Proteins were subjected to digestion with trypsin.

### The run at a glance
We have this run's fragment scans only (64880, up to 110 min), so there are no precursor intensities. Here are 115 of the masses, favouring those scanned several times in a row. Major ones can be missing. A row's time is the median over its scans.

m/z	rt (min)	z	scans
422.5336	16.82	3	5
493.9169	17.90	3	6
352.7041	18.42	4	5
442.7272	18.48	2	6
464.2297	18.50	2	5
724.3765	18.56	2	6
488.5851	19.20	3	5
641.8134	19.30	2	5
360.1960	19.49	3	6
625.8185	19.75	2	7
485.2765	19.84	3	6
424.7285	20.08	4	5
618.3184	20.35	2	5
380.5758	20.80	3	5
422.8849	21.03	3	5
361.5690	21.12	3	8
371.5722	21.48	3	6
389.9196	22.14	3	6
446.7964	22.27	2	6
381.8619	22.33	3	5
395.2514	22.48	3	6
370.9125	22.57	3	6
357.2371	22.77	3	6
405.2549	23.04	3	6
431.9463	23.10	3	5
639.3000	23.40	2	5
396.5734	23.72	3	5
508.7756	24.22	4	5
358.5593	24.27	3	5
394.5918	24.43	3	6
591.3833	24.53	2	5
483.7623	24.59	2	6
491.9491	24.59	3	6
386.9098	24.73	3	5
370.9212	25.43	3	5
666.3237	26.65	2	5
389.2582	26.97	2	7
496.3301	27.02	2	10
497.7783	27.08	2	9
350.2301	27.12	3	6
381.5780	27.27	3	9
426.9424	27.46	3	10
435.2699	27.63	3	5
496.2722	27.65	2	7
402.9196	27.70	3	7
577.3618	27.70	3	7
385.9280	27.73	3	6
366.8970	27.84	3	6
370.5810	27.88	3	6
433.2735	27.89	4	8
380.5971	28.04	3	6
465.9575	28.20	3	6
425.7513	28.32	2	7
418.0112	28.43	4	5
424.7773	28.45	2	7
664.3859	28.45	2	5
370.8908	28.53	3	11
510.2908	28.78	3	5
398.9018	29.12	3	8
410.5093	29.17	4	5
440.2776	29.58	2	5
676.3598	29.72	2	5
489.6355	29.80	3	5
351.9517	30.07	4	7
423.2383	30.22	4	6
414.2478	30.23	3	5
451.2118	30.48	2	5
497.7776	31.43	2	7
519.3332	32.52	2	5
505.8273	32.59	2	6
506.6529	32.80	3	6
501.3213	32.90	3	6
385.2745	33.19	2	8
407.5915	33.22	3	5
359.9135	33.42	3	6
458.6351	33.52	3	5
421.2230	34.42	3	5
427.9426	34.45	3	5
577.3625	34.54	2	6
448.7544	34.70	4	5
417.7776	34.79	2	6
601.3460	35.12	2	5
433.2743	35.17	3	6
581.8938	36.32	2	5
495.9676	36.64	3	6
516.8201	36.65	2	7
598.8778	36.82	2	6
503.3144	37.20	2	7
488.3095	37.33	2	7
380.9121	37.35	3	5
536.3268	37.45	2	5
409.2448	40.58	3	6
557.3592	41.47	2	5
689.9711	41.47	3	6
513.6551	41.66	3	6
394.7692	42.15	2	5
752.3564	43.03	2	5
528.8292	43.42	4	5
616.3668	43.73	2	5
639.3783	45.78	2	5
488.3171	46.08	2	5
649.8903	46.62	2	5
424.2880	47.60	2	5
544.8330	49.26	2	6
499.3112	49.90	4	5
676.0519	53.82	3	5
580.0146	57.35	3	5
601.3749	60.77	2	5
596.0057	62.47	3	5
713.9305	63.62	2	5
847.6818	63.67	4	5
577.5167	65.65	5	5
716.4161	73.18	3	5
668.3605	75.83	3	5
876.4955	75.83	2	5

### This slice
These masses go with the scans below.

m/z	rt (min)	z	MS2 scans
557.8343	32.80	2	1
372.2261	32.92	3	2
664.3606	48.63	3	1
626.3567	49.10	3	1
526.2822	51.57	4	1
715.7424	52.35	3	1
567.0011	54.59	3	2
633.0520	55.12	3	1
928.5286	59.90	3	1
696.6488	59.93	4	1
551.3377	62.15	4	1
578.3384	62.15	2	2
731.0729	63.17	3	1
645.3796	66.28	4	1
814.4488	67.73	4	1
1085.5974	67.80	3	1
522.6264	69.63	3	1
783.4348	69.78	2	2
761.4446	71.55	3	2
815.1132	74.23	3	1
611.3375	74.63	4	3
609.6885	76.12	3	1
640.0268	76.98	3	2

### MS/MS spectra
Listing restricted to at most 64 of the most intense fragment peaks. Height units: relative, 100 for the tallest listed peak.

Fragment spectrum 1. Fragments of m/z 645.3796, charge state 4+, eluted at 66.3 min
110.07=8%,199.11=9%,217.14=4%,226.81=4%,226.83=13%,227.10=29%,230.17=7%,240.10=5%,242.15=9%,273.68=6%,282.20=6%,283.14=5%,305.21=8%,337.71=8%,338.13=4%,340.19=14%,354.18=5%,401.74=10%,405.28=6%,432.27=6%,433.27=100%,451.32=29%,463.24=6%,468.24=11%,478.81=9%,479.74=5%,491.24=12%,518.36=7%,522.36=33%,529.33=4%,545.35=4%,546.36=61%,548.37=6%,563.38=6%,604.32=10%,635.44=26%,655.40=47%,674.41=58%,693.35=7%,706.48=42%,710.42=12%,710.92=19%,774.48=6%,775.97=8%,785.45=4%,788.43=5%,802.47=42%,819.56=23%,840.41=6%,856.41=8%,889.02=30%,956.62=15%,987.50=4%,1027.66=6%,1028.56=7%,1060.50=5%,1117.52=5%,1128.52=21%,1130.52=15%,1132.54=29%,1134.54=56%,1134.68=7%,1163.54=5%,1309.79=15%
Peak identities: 433.27 (b1); 546.36 (b2); 674.41 (b3); 655.40 (y10++); 706.48 (y4); 802.47 (b4); 522.36 (y2); 889.02 (y14++); 451.32 (y1); 227.10 (int. PE); 635.44 (y3); 819.56 (y5); 710.92 (y11-NH3++); 1309.79 (y10); 956.62 (y6); 340.19 (int. PEI); 491.24 (int. PNAAH); 468.24 (int. QPEI); 604.32 (int. PNAAHL); 242.15 (int. LQ); 478.81 (y6++); 199.11 (int. PE-CO); 305.21 (cleaved tag); 775.97 (y12++); 110.07 (imm(H)); 518.36 (a2); 1028.56 (b6); 405.28 (a1); 774.48 (a4); 1027.66 (y7); 283.14 (int. PNA); 354.18 (int. QQP); 529.33 (b2-NH3); 785.45 (b4-NH3)
Proposed sequence: (+304.21)-QLQQPEIQPNAAHLALAK(+304.21)
Probability: 99%

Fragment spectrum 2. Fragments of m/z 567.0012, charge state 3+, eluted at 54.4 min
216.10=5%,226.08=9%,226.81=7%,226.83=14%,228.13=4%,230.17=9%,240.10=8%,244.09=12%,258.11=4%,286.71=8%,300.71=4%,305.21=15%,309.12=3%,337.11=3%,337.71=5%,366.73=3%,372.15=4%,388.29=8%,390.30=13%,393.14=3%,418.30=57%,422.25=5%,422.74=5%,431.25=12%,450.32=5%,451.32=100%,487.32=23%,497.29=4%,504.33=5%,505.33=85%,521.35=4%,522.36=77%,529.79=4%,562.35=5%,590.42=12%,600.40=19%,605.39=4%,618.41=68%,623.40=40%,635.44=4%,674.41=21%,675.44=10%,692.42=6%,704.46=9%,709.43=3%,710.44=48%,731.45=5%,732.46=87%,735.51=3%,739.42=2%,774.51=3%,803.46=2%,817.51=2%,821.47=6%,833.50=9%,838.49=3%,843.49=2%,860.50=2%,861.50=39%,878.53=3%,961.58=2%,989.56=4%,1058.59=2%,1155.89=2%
Peak identities: 451.32 (y1); 732.46 (b4); 505.33 (b2); 522.36 (y2); 618.41 (b3); 418.30 (b1); 710.44 (y4); 623.40 (y3); 861.50 (b5); 487.32 (b2-H2O); 600.40 (b3-H2O); 305.21 (cleaved tag); 390.30 (a1); 244.09 (int. NE); 590.42 (a3); 226.08 (int. NE-H2O); 833.50 (a5); 704.46 (a4); 240.10 (int. EQ-H2O); 692.42 (y4-H2O); 821.47 (y5-NH3); 216.10 (int. QS); 989.56 (b6); 258.11 (int. EQ); 372.15 (int. NEQ); 605.39 (y3-H2O); 228.13 (int. LN); 838.49 (y5); 843.49 (b5-H2O); 1058.59 (b7-H2O)
Proposed sequence: (+304.21)-ISLNEQSTAK(+304.21)
Probability: 99%
Probably co-isolated: (+304.21)-TVGLVGESGSGK(+304.21), 3+, precursor 567.00. Ions: 562.35 (b3); 675.44 (b4); 739.42 (y5); 774.51 (b5)

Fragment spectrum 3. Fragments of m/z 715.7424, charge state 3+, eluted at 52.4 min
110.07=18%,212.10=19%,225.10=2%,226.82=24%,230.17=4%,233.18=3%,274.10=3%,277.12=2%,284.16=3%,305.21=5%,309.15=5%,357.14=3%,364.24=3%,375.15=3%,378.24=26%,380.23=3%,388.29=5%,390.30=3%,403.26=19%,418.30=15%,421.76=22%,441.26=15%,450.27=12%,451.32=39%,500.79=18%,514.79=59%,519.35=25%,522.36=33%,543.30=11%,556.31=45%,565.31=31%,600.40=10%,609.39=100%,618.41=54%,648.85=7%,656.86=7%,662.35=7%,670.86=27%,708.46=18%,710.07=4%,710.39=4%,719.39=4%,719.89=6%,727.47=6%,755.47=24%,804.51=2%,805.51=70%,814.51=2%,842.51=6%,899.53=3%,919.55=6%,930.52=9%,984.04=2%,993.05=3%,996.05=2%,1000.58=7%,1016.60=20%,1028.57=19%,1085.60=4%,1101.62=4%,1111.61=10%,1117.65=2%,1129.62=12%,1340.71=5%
Peak identities: 609.39 (y3); 805.51 (y5); 514.79 (b7++); 618.41 (b3); 556.31 (b8-H2O++); 451.32 (y1); 522.36 (y2); 565.31 (b8++); 670.86 (b10++); 378.24 (b4++); 519.35 (b2); 755.47 (b4); 421.76 (b5++); 1016.60 (y7); 1028.57 (b7); 403.26 (y5++); 212.10 (int. PN); 708.46 (y4); 110.07 (imm(H)); 418.30 (b1); 441.26 (b6-H2O++); 1129.62 (b8); 450.27 (b6++); 600.40 (b3-H2O); 1111.61 (b8-H2O); 662.35 (b10-NH3++); 1000.58 (a7); 727.47 (a4); 842.51 (b5); 919.55 (y6); 719.89 (b11++ isotope); 1340.71 (b10); 309.15 (int. PNP); 305.21 (cleaved tag); 719.39 (b11++); 1101.62 (a8); 710.07 (p-NH3+++); 390.30 (a1); 284.16 (int. PVS); 899.53 (b6); 274.10 (int. SGE); 375.15 (int. SGET); 225.10 (int. HS); 1117.65 (y8); 814.51 (a5)
Proposed sequence: (+304.21)-ITVHSGETPNPVSAK(+304.21)
Probability: 99%

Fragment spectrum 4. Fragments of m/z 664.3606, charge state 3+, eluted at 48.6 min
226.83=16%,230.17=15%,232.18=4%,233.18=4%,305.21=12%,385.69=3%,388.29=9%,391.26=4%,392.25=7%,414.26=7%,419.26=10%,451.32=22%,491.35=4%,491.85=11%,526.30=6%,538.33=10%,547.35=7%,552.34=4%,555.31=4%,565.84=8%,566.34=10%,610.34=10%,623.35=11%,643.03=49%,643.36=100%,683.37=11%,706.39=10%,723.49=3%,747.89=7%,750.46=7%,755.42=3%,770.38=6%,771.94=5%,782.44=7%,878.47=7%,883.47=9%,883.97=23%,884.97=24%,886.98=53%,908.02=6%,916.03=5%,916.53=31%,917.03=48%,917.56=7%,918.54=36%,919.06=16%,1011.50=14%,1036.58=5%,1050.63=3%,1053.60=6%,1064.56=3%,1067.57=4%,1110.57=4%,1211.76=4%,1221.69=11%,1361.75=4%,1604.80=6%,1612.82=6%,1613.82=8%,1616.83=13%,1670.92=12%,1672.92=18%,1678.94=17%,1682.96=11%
Peak identities: 643.36 (p-CH4SO+++ isotope); 643.03 (p-CH4SO+++); 451.32 (y1); 305.21 (cleaved tag); 623.35 (b3); 1221.69 (y8); 538.33 (a2); 419.26 (b1); 706.39 (b4-CH4SO); 414.26 (y4++); 1053.60 (y6); 770.38 (b4); 1036.58 (y6-NH3); 391.26 (a1); 1361.75 (y10-CH4SO)
Proposed sequence: (+304.21)-NFGM(+15.99)PAPEGYRK(+304.21)
Probability: 90%

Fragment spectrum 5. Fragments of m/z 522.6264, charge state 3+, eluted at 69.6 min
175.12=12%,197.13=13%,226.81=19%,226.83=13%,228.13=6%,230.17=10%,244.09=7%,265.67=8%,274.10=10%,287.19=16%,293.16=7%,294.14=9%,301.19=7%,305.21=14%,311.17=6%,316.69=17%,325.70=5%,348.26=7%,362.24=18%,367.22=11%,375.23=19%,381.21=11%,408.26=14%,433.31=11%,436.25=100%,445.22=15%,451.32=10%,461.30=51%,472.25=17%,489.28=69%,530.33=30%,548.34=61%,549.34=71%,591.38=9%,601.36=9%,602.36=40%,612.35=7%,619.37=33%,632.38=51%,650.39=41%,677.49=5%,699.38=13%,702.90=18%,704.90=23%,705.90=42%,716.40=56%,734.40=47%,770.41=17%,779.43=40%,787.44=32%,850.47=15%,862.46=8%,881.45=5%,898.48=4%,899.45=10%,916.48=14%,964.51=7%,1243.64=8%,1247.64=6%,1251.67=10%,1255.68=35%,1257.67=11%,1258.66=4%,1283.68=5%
Peak identities: 436.25 (b1); 549.34 (b2); 489.28 (y4); 716.40 (y6); 632.38 (b3-H2O); 650.39 (b3); 602.36 (y5); 779.43 (b4); 787.44 (y7); 375.23 (y3); 770.41 (y7-NH3); 472.25 (y4-NH3); 850.47 (b5); 305.21 (cleaved tag); 408.26 (a1); 916.48 (y8); 699.38 (y6-NH3); 175.12 (y1); 899.45 (y8-NH3); 964.51 (b6); 228.13 (int. NL); 898.48 (y8-H2O)
Proposed sequence: (+304.21)-MLTEANLNSLR
Probability: 99%

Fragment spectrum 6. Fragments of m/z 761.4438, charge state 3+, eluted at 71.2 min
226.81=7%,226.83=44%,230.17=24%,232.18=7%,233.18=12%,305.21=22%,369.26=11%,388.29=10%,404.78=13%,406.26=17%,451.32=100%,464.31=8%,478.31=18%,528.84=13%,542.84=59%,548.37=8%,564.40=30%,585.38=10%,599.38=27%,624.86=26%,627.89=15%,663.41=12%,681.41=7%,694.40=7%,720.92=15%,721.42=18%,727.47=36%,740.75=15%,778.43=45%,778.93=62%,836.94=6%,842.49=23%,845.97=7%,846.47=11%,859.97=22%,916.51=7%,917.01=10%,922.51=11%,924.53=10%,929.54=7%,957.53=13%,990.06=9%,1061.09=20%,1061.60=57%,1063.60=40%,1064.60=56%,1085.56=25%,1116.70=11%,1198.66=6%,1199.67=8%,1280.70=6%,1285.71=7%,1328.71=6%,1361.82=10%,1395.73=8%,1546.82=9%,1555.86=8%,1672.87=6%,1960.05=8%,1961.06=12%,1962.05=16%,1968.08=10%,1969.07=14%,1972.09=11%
Peak identities: 451.32 (y1); 778.93 (b9++ isotope); 542.84 (b4++); 778.43 (b9++); 727.47 (y3); 564.40 (y2); 599.38 (b5++); 842.49 (y4); 859.97 (b10++); 305.21 (cleaved tag); 478.31 (b3++); 721.42 (b8++ isotope); 720.92 (b8++); 627.89 (b6++); 957.53 (y5); 404.78 (b2++); 663.41 (b7++); 369.26 (b1++); 917.01 (b11++ isotope); 1555.86 (b9); 1199.67 (y8 isotope); 916.51 (b11++); 1198.66 (y8)
Proposed sequence: (+304.21)-K(+304.21)AFEIGADDYIK(+304.21)
Probability: 99%

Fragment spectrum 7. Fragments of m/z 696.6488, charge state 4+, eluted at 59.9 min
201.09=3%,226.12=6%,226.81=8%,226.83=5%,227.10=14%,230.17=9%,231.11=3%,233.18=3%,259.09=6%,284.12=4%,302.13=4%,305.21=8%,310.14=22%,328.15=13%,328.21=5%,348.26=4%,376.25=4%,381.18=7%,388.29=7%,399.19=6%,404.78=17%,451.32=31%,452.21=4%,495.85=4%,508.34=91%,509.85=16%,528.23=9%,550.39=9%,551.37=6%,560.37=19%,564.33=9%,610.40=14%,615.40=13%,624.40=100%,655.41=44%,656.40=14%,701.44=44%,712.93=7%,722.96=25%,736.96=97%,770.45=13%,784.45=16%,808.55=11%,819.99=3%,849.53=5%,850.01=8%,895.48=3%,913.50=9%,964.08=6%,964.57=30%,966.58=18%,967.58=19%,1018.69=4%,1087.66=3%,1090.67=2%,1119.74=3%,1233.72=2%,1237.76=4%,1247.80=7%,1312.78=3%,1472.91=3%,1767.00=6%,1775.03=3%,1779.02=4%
Peak identities: 624.40 (b6++); 736.96 (b9++); 508.34 (y2); 655.41 (y3); 701.44 (b8++); 451.32 (y1); 310.14 (int. PET-H2O); 560.37 (b5++); 404.78 (b2++); 509.85 (b4++); 784.45 (y4); 227.10 (int. PE); 615.40 (b6-H2O++); 328.15 (int. PET); 808.55 (b2); 913.50 (y5); 528.23 (int. PETAE); 305.21 (cleaved tag); 850.01 (b11++); 1247.80 (b6); 551.37 (b5-H2O++); 226.12 (int. QP); 259.09 (int. EE); 399.19 (int. APET); 328.21 (y3++); 452.21 (int. PGAPE); 376.25 (b1); 302.13 (int. ETA); 348.26 (a1); 284.12 (int. ETA-H2O); 1018.69 (b4); 201.09 (int. AE); 895.48 (y5-H2O); 1119.74 (b5); 1472.91 (b9)
Proposed sequence: (+304.21)-AK(+304.21)PITQPGAPETAEEFGK(+304.21)
Probability: 99%

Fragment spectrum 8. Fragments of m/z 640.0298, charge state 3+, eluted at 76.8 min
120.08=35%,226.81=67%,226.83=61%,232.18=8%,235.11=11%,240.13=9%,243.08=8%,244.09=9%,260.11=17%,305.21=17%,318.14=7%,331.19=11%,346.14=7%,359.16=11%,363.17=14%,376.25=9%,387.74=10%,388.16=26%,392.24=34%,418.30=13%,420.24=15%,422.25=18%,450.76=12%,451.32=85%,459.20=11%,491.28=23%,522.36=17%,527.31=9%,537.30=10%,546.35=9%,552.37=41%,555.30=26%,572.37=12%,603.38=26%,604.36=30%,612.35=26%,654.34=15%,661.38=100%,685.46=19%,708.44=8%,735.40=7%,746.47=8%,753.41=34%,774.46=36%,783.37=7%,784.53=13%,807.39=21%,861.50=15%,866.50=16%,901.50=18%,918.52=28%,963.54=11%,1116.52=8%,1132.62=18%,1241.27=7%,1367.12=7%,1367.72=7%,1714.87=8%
Peak identities: 661.38 (b4); 451.32 (y1); 552.37 (y2); 774.46 (b5); 120.08 (imm(F)); 392.24 (a1); 604.36 (b3); 918.52 (b7); 491.28 (b2); 1132.62 (b9); 901.50 (y5); 305.21 (cleaved tag); 420.24 (b1); 861.50 (b6); 359.16 (int. SGVD); 235.11 (int. FS)
Proposed sequence: (+304.21)-DALGLSGVDFSTK(+304.21)
Probability: 99%

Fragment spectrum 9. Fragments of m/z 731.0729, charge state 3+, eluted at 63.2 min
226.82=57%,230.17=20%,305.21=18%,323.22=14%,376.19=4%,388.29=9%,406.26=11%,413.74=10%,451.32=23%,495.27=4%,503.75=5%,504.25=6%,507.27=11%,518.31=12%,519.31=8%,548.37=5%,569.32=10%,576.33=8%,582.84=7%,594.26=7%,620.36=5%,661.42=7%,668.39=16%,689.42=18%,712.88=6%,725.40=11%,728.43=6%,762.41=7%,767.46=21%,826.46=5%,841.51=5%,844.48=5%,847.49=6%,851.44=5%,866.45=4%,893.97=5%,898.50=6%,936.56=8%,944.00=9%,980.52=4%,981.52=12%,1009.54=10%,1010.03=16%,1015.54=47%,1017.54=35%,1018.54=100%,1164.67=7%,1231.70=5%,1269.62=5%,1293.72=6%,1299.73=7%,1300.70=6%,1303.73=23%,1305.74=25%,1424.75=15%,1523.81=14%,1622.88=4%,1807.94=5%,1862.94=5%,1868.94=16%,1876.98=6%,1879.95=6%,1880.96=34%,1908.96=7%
Peak identities: 767.46 (b4); 305.21 (cleaved tag); 668.39 (b3); 1424.75 (y9); 1523.81 (y10); 518.31 (y6++); 406.26 (b1); 725.40 (p-NH3+++); 569.32 (b2); 1009.54 (b6-H2O); 936.56 (y5); 661.42 (int. EVK(+304.21)); 762.41 (y10++); 1164.67 (y7); 582.84 (y7++); 1293.72 (y8); 504.25 (y4); 712.88 (y9++); 898.50 (b5); 844.48 (b9++); 376.19 (y3); 1622.88 (y11)
Proposed sequence: (+304.21)-TYVVMEEVK(+304.21)QSNR
Probability: 99%

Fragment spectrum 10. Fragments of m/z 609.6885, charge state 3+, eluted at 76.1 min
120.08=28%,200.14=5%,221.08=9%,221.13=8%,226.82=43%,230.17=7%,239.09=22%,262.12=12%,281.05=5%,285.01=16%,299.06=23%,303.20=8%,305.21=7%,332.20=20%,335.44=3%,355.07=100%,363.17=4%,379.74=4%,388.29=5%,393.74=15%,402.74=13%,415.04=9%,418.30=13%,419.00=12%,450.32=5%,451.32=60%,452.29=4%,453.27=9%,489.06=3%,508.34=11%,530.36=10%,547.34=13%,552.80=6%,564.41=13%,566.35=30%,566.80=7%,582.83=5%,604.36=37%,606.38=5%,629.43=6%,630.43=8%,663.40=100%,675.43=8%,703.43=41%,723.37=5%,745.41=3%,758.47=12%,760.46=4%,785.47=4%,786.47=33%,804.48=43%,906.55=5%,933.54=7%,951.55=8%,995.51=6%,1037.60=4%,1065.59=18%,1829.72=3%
Peak identities: 663.40 (y3); 451.32 (y1); 804.48 (b5); 703.43 (b4); 604.36 (b3); 786.47 (b5-H2O); 566.35 (y2); 120.08 (imm(F)); 332.20 (y3++); 1065.59 (b7); 418.30 (b1); 547.34 (b2); 262.12 (int. FN); 951.55 (b6); 675.43 (a4); 305.21 (cleaved tag); 933.54 (b6-H2O); 1037.60 (a7); 363.17 (int. TFN)
Proposed sequence: (+304.21)-LEGVTFNVPDK(+304.21)
Probability: 99%

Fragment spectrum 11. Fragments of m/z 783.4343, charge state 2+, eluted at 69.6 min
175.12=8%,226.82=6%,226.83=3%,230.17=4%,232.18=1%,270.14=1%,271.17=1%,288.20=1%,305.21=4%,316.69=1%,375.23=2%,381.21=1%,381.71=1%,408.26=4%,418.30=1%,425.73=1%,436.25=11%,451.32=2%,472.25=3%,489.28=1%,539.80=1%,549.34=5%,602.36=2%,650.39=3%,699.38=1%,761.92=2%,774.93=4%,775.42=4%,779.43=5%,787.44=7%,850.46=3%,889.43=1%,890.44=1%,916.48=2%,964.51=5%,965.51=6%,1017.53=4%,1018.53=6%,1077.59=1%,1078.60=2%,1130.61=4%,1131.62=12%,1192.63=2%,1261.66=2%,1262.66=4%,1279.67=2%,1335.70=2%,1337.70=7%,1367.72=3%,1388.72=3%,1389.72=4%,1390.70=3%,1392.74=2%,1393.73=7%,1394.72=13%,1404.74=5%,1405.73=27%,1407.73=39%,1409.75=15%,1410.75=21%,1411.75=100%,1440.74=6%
The same neutral mass as scan 5, in a different charge state and at about the same time. The peaks in common include scan 5's b5, b6, y1, y3, y4, y5, y7 and y8.
Peak identities: 436.25 (b1); 175.12 (y1); 787.44 (y7); 965.51 (b6 isotope); 779.43 (b4); 964.51 (b6); 549.34 (b2); 305.21 (cleaved tag); 1017.53 (y9); 774.93 (p-NH3++); 408.26 (a1); 1130.61 (y10); 650.39 (b3); 850.46 (b5); 472.25 (y4-NH3); 916.48 (y8); 602.36 (y5); 375.23 (y3); 1261.66 (b9-NH3); 1077.59 (b7); 288.20 (y2); 699.38 (y6-NH3); 489.28 (y4); 271.17 (y2-NH3)
Proposed sequence: (+304.21)-MLTEANLNSLR
Probability: 99%

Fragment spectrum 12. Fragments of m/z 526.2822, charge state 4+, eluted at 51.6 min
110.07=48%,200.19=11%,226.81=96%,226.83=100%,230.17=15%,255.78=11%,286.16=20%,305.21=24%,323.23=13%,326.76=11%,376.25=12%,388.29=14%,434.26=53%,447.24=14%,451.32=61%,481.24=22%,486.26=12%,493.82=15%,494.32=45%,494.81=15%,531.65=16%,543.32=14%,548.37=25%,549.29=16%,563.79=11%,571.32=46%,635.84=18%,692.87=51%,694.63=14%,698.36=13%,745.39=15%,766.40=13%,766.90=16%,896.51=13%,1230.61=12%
Peak identities: 451.32 (y1); 434.26 (b1); 692.87 (y9++); 110.07 (imm(H)); 571.32 (b2); 305.21 (cleaved tag); 481.24 (b5++); 286.16 (b2++); 635.84 (y8++); 766.90 (y10++ isotope); 543.32 (a2); 766.40 (y10++)
Proposed sequence: (+304.21)-EHFNEMQAGFRK(+304.21)
Probability: 99%

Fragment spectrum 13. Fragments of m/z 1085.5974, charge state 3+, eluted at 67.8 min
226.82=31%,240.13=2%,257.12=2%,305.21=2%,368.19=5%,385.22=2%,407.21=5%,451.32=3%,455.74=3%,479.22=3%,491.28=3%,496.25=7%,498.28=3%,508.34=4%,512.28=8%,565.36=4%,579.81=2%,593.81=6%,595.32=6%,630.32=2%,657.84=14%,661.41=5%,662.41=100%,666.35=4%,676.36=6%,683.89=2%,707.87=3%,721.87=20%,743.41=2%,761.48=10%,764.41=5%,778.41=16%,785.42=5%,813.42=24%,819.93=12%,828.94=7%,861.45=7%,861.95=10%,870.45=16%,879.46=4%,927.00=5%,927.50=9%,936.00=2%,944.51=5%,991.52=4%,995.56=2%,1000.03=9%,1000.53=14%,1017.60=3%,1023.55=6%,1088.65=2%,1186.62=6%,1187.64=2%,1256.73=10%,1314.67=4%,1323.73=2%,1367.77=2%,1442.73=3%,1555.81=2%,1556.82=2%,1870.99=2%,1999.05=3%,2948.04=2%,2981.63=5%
Peak identities: 662.41 (y4); 813.42 (b5); 721.87 (b10++); 870.45 (b13-H2O++); 778.41 (b11++); 1000.53 (b15++ isotope); 657.84 (b9++); 819.93 (b12-H2O++); 1256.73 (y10); 761.48 (y5); 927.50 (b14-H2O++ isotope); 1000.03 (b15++); 512.28 (b7++); 496.25 (int. PAAQQ); 828.94 (b12++); 1186.62 (b8); 593.81 (b8++); 676.36 (b4); 595.32 (int. PAAQQV); 1023.55 (b7); 368.19 (int. QPAA); 407.21 (b5++); 785.42 (a5); 927.00 (b14-H2O++); 879.46 (b13++); 508.34 (y2); 991.52 (b15-NH3++); 1314.67 (b9); 565.36 (y3); 1442.73 (b10); 1017.60 (y7); 491.28 (b2); 455.74 (b6++); 451.32 (y1); 1999.05 (b15); 936.00 (b14++); 630.32 (int. PLYQQ); 743.41 (int. PLYQQL); 995.56 (a7); 240.13 (int. PAA); 257.12 (int. QQ); 1367.77 (y11-NH3); 1556.82 (b11 isotope); 1870.99 (b14); 305.21 (cleaved tag); 1555.81 (b11)
Proposed sequence: (+304.21)-GEGQHPLYQQLTTLQPAAQQVPGGK(+304.21)
Probability: 99%

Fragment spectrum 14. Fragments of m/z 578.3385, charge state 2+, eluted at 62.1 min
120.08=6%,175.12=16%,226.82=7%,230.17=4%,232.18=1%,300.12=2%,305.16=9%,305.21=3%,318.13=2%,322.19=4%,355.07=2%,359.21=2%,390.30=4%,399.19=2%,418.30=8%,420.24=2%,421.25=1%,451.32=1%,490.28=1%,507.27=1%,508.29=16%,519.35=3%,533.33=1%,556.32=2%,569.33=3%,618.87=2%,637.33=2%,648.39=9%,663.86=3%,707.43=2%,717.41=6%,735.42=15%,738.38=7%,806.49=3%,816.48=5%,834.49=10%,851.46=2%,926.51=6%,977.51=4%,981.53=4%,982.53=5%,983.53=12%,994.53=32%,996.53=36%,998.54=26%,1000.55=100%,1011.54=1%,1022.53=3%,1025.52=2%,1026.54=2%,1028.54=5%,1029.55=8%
Peak identities: 508.29 (y4); 175.12 (y1); 735.42 (b4); 834.49 (b5); 305.16 (y2-NH3); 648.39 (b3); 418.30 (b1); 738.38 (y6); 717.41 (b4-H2O); 120.08 (imm(F)); 816.48 (b5-H2O); 390.30 (a1); 322.19 (y2); 305.21 (cleaved tag); 806.49 (a5); 569.33 (p-H2O++); 519.35 (b2); 707.43 (a4); 637.33 (y5); 300.12 (int. TES-H2O); 318.13 (int. TES); 421.25 (y3); 490.28 (y4-H2O)
Proposed sequence: (+304.21)-ITESVFR
Probability: 99%

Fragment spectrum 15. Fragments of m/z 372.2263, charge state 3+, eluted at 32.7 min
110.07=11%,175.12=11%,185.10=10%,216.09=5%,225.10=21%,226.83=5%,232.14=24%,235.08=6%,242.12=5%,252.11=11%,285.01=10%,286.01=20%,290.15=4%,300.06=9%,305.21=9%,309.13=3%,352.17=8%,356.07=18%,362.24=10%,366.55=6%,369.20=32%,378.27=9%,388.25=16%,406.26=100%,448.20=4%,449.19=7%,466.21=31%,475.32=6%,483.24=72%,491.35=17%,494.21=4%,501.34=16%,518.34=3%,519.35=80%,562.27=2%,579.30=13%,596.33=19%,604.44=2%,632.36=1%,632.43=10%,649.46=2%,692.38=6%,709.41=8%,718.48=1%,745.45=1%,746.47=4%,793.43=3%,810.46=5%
Peak identities: 406.26 (b1); 519.35 (b2); 483.24 (y4); 369.20 (y3); 466.21 (y4-NH3); 232.14 (y2); 596.33 (y5); 491.35 (a2); 501.34 (b2-H2O); 579.30 (y5-NH3); 175.12 (y1); 110.07 (imm(H)); 252.11 (int. NH); 632.43 (b3); 185.10 (y3++); 305.21 (cleaved tag); 378.27 (a1); 709.41 (y6); 352.17 (y3-NH3); 692.38 (y6-NH3); 366.55 (p-NH3+++); 242.12 (y4++); 290.15 (y5-NH3++); 746.47 (b4); 309.13 (int. NHG); 604.44 (a3); 718.48 (a4)
Proposed sequence: (+304.21)-TLINHGR
Probability: 99%

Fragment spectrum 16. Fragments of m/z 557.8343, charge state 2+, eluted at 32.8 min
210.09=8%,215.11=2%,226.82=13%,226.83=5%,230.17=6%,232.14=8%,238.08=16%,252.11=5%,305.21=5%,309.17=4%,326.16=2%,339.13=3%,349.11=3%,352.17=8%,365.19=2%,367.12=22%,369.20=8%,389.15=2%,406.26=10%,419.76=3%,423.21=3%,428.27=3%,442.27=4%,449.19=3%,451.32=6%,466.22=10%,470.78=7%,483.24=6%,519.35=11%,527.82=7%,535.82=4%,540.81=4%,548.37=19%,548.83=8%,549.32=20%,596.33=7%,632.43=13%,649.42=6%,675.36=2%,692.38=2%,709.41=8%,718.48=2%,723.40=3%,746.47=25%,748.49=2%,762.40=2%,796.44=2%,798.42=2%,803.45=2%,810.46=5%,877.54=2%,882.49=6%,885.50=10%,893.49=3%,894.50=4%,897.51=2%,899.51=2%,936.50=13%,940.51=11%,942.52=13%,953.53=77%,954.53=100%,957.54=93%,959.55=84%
Same neutral mass as scan 15, at another charge and at about the same time. Shared peaks include scan 15's b2, b3, b4, y2, y3, y4, y5 and y6.
Peak identities: 746.47 (b4); 549.32 (p-NH3++); 632.43 (b3); 519.35 (b2); 406.26 (b1); 466.22 (y4-NH3); 232.14 (y2); 709.41 (y6); 352.17 (y3-NH3); 548.83 (p-H2O++); 369.20 (y3); 470.78 (b6++); 596.33 (y5); 483.24 (y4); 305.21 (cleaved tag); 442.27 (b5++); 718.48 (a4); 692.38 (y6-NH3); 215.11 (y2-NH3); 365.19 (int. INH)
Proposed sequence: (+304.21)-TLINHGR
Probability: 99%

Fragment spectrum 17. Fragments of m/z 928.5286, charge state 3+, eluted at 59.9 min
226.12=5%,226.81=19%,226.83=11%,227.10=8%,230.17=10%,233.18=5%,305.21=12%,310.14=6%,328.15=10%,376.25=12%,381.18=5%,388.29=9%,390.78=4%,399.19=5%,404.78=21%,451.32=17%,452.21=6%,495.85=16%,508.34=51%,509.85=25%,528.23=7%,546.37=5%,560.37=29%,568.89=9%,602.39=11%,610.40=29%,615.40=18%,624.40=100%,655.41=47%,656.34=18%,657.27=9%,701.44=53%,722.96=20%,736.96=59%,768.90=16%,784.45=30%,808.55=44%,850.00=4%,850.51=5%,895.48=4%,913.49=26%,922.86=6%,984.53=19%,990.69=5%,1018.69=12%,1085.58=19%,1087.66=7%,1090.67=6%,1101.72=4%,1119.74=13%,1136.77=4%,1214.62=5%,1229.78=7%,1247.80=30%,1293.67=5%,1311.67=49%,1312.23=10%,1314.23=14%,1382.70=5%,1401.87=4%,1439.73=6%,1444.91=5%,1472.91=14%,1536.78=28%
The same neutral mass as scan 7, at another charge and at about the same time. The peaks in common include that scan's b9, b9++, b11++, y1, y2, y3, y4 and y5.
Peak identities: 624.40 (b6++); 736.96 (b9++); 701.44 (b8++); 508.34 (y2); 1311.67 (y9); 655.41 (y3); 808.55 (b2); 1247.80 (b6); 784.45 (y4); 560.37 (b5++); 1536.78 (y12); 913.49 (y5); 509.85 (b4++); 404.78 (b2++); 984.53 (y6); 1085.58 (y7); 615.40 (b6-H2O++); 656.34 (y9++); 451.32 (y1); 768.90 (y12++); 1472.91 (b9); 1119.74 (b5); 376.25 (b1); 1018.69 (b4); 305.21 (cleaved tag); 328.15 (int. PET); 657.27 (int. PETAEE); 227.10 (int. PE); 528.23 (int. PETAE); 1229.78 (b6-H2O); 922.86 (p-NH3+++); 310.14 (int. PET-H2O); 452.21 (int. PGAPE); 1439.73 (y11); 1293.67 (y9-H2O); 850.51 (b11++ isotope); 226.12 (int. QP); 1444.91 (a9); 1382.70 (y10); 990.69 (a4); 399.19 (int. APET); 1214.62 (y8); 1101.72 (b5-H2O); 1401.87 (b8); 895.48 (y5-H2O); 850.00 (b11++)
Proposed sequence: (+304.21)-AK(+304.21)PITQPGAPETAEEFGK(+304.21)
Probability: 99%

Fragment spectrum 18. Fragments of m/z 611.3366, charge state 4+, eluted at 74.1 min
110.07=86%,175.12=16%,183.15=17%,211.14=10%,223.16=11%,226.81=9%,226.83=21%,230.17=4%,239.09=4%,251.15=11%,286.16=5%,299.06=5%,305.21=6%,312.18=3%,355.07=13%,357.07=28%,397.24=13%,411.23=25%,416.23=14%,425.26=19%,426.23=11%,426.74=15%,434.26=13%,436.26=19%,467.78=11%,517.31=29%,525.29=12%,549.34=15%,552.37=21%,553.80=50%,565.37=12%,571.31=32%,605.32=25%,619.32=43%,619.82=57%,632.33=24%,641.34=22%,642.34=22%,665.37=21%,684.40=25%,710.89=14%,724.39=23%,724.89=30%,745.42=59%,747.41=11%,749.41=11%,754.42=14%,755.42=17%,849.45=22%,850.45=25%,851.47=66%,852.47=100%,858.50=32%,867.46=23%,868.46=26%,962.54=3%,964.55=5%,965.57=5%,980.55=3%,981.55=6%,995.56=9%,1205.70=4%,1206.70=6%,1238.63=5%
Peak identities: 110.07 (imm(H)); 745.42 (y7); 619.82 (b8++ isotope); 553.80 (b7++); 619.32 (b8++); 571.31 (b2); 858.50 (y8); 724.89 (b10++ isotope); 517.31 (y5); 684.40 (b3); 411.23 (b4++); 632.33 (y6); 724.39 (b10++); 849.45 (b12++); 175.12 (y1); 434.26 (b1); 525.29 (b6++); 467.78 (b5++); 995.56 (y9); 305.21 (cleaved tag); 286.16 (b2++); 1205.70 (y11)
Proposed sequence: (+304.21)-EHIHIDGMPLHIIDTAGLR
Probability: 99%
Probably co-isolated: (+304.21)-MIDTTLPLTDIHR, 3+, precursor 610.67. Ions: 312.18 (y2); 425.26 (y3); 549.34 (b2); 641.34 (y5); 754.42 (y6); 851.47 (y7)

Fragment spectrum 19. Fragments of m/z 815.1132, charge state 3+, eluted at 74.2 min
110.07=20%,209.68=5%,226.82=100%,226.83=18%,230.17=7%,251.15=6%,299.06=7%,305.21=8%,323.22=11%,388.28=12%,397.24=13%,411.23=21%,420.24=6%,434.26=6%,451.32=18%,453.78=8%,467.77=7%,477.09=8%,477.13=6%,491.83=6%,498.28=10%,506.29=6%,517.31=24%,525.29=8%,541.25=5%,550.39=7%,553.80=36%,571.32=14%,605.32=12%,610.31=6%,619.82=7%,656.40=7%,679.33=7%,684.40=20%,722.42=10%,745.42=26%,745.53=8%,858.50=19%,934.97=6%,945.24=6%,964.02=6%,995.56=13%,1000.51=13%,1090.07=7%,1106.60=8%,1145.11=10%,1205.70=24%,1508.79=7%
Peak identities: 553.80 (b7++); 745.42 (y7); 517.31 (y5); 1205.70 (y11); 411.23 (b4++); 684.40 (b3); 110.07 (imm(H)); 858.50 (y8); 571.32 (b2); 995.56 (y9); 498.28 (y9++); 525.29 (b6++); 305.21 (cleaved tag); 1508.79 (y14); 467.77 (b5++); 656.40 (a3); 610.31 (b8-H2O++); 434.26 (b1); 251.15 (int. HI)
Proposed sequence: (+304.21)-EHIHIDGMPLHIIDTAGLR at M+1
Probability: 99%

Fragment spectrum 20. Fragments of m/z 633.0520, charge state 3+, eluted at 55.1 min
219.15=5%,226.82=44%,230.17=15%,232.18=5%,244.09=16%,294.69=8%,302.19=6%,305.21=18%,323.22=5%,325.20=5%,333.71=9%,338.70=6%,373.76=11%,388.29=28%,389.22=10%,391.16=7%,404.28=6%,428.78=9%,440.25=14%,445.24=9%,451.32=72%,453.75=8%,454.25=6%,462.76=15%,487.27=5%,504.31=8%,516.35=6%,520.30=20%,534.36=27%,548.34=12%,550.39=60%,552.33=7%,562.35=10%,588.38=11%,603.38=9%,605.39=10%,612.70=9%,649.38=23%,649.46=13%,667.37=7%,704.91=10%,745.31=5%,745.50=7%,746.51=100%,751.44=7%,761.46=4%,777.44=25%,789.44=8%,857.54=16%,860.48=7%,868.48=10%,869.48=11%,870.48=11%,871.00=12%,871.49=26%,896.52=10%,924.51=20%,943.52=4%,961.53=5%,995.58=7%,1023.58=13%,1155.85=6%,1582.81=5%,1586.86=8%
Peak identities: 746.51 (y4); 451.32 (y1); 550.39 (y2); 534.36 (b2); 777.44 (b4); 649.38 (b3); 924.51 (b5); 305.21 (cleaved tag); 857.54 (y5-NH3); 244.09 (int. DQ); 462.76 (b5++); 1023.58 (b6); 649.46 (y3); 548.34 (int. K(+304.21)D); 373.76 (y4++); 389.22 (b4++); 896.52 (a5); 453.75 (b5-H2O++); 391.16 (int. DQF); 995.58 (a6); 454.25 (b5-NH3++); 516.35 (b2-H2O); 325.20 (b3++)
Proposed sequence: TK(+304.21)DQFVQPVVK(+304.21)
Probability: 99%

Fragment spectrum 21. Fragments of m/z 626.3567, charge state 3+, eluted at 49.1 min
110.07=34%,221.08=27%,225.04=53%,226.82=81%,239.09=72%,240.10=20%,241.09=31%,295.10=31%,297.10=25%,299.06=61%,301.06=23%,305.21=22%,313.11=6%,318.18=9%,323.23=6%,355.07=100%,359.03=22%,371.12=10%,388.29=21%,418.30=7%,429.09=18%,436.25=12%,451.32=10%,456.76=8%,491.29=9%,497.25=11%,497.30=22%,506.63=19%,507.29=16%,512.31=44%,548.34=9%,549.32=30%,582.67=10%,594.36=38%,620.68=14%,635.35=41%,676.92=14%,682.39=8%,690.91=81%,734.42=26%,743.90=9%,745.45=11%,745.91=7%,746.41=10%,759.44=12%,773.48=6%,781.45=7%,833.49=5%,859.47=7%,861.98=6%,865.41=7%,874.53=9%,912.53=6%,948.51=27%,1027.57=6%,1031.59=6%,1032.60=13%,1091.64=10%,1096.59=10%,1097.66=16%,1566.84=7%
Peak identities: 690.91 (b7++); 635.35 (b3); 110.07 (imm(H)); 948.51 (b6); 734.42 (b4); 305.21 (cleaved tag); 507.29 (b2); 620.68 (p-NH3+++); 759.44 (b8++); 436.25 (b1); 497.25 (y4); 456.76 (y5-NH3++); 682.39 (b7-NH3++); 912.53 (y5-NH3); 833.49 (b5)
Proposed sequence: (+304.21)-MAQVVDK(+304.21)HQVN
Probability: 99%

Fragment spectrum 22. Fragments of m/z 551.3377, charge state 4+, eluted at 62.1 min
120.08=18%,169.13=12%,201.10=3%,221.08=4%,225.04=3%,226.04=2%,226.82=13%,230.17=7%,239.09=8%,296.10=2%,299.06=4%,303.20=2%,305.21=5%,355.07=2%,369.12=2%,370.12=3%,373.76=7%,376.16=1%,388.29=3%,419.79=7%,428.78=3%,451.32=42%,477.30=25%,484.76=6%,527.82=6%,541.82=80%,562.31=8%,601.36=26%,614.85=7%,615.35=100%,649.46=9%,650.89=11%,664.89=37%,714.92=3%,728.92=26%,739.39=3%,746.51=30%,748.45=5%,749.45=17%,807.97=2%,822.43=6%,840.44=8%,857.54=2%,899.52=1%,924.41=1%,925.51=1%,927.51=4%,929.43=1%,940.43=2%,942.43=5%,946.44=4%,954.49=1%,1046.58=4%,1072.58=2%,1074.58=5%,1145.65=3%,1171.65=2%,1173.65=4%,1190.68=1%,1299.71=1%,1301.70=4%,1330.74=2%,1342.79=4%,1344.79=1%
Compared with scan 20, this peptide measures about 305.19 Da heavier. The peaks in common include scan 20's y1, y3, y4 and y4++. Moved by the same mass, divided by the ion's charge: that scan's b4++ to 541.82, b5++ to 615.35.
Peak identities: 615.35 (b5++); 541.82 (b4++); 451.32 (y1); 664.89 (b6++); 746.51 (y4); 728.92 (b7++); 477.30 (b3++); 120.08 (imm(F)); 649.46 (y3); 419.79 (b2++); 373.76 (y4++); 305.21 (cleaved tag); 857.54 (y5-NH3)
Proposed sequence: (+304.21)-TK(+304.21)DQ(+0.98)FVQPVVK(+304.21)
Probability: 99%

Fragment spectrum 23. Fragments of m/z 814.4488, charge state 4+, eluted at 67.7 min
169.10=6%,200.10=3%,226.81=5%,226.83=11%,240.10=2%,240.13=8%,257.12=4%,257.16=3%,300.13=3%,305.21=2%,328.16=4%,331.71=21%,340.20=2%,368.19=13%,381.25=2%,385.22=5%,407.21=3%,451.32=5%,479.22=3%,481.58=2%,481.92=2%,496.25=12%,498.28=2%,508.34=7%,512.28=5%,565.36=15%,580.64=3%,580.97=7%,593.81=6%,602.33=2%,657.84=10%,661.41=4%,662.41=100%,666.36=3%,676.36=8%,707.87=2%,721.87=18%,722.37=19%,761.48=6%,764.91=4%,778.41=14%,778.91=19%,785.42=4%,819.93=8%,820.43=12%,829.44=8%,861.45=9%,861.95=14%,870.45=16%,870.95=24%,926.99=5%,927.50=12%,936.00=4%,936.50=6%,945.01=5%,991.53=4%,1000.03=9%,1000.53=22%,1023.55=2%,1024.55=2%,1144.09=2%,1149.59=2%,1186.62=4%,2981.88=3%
The same neutral mass as scan 13, at another charge and at about the same time. Shared peaks include that scan's b11++, b14++, b15++, y1, y2, y3, y4 and y5.
Peak identities: 662.41 (y4); 870.95 (b13-NH3++); 1000.53 (b15++ isotope); 331.71 (y4++); 778.91 (b11++ isotope); 722.37 (b10++ isotope); 721.87 (b10++); 870.45 (b13-H2O++); 565.36 (y3); 778.41 (b11++); 368.19 (int. QPAA); 496.25 (int. PAAQQ); 927.50 (b14-NH3++); 820.43 (b12-H2O++ isotope); 657.84 (b9++); 1000.03 (b15++); 676.36 (b4); 240.13 (int. PAA); 819.93 (b12-H2O++); 508.34 (y2); 593.81 (b8++); 936.50 (b14++ isotope); 761.48 (y5); 169.10 (int. PA); 451.32 (y1); 512.28 (b7++); 926.99 (b14-H2O++); 257.12 (int. QQ); 991.53 (b15-NH3++); 936.00 (b14++); 1186.62 (b8); 328.16 (int. AQQ); 407.21 (b5++); 200.10 (int. AQ); 305.21 (cleaved tag); 1024.55 (b7 isotope); 381.25 (y5++); 1023.55 (b7)
Proposed sequence: (+304.21)-GEGQHPLYQQLTTLQPAAQQVPGGK(+304.21)
Probability: 99%

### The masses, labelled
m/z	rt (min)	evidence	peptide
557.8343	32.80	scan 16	(+304.21)-TLINHGR
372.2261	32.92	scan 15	(+304.21)-TLINHGR
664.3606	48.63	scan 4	(+304.21)-NFGM(+15.99)PAPEGYRK(+304.21)
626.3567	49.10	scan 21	(+304.21)-MAQVVDK(+304.21)HQVN
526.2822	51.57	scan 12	(+304.21)-EHFNEMQAGFRK(+304.21)
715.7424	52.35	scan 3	(+304.21)-ITVHSGETPNPVSAK(+304.21)
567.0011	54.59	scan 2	(+304.21)-ISLNEQSTAK(+304.21)
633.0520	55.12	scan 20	TK(+304.21)DQFVQPVVK(+304.21)
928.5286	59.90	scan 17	(+304.21)-AK(+304.21)PITQPGAPETAEEFGK(+304.21)
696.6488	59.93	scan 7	(+304.21)-AK(+304.21)PITQPGAPETAEEFGK(+304.21)
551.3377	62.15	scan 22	(+304.21)-TK(+304.21)DQ(+0.98)FVQPVVK(+304.21)
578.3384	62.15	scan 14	(+304.21)-ITESVFR
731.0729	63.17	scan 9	(+304.21)-TYVVMEEVK(+304.21)QSNR
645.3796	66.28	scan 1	(+304.21)-QLQQPEIQPNAAHLALAK(+304.21)
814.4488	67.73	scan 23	(+304.21)-GEGQHPLYQQLTTLQPAAQQVPGGK(+304.21)
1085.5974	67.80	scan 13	(+304.21)-GEGQHPLYQQLTTLQPAAQQVPGGK(+304.21)
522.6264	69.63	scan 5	(+304.21)-MLTEANLNSLR
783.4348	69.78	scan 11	(+304.21)-MLTEANLNSLR
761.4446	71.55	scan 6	(+304.21)-K(+304.21)AFEIGADDYIK(+304.21)
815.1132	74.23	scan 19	(+304.21)-EHIHIDGMPLHIIDTAGLR at M+1
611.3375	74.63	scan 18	(+304.21)-EHIHIDGMPLHIIDTAGLR
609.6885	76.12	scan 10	(+304.21)-LEGVTFNVPDK(+304.21)
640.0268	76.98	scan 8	(+304.21)-DALGLSGVDFSTK(+304.21)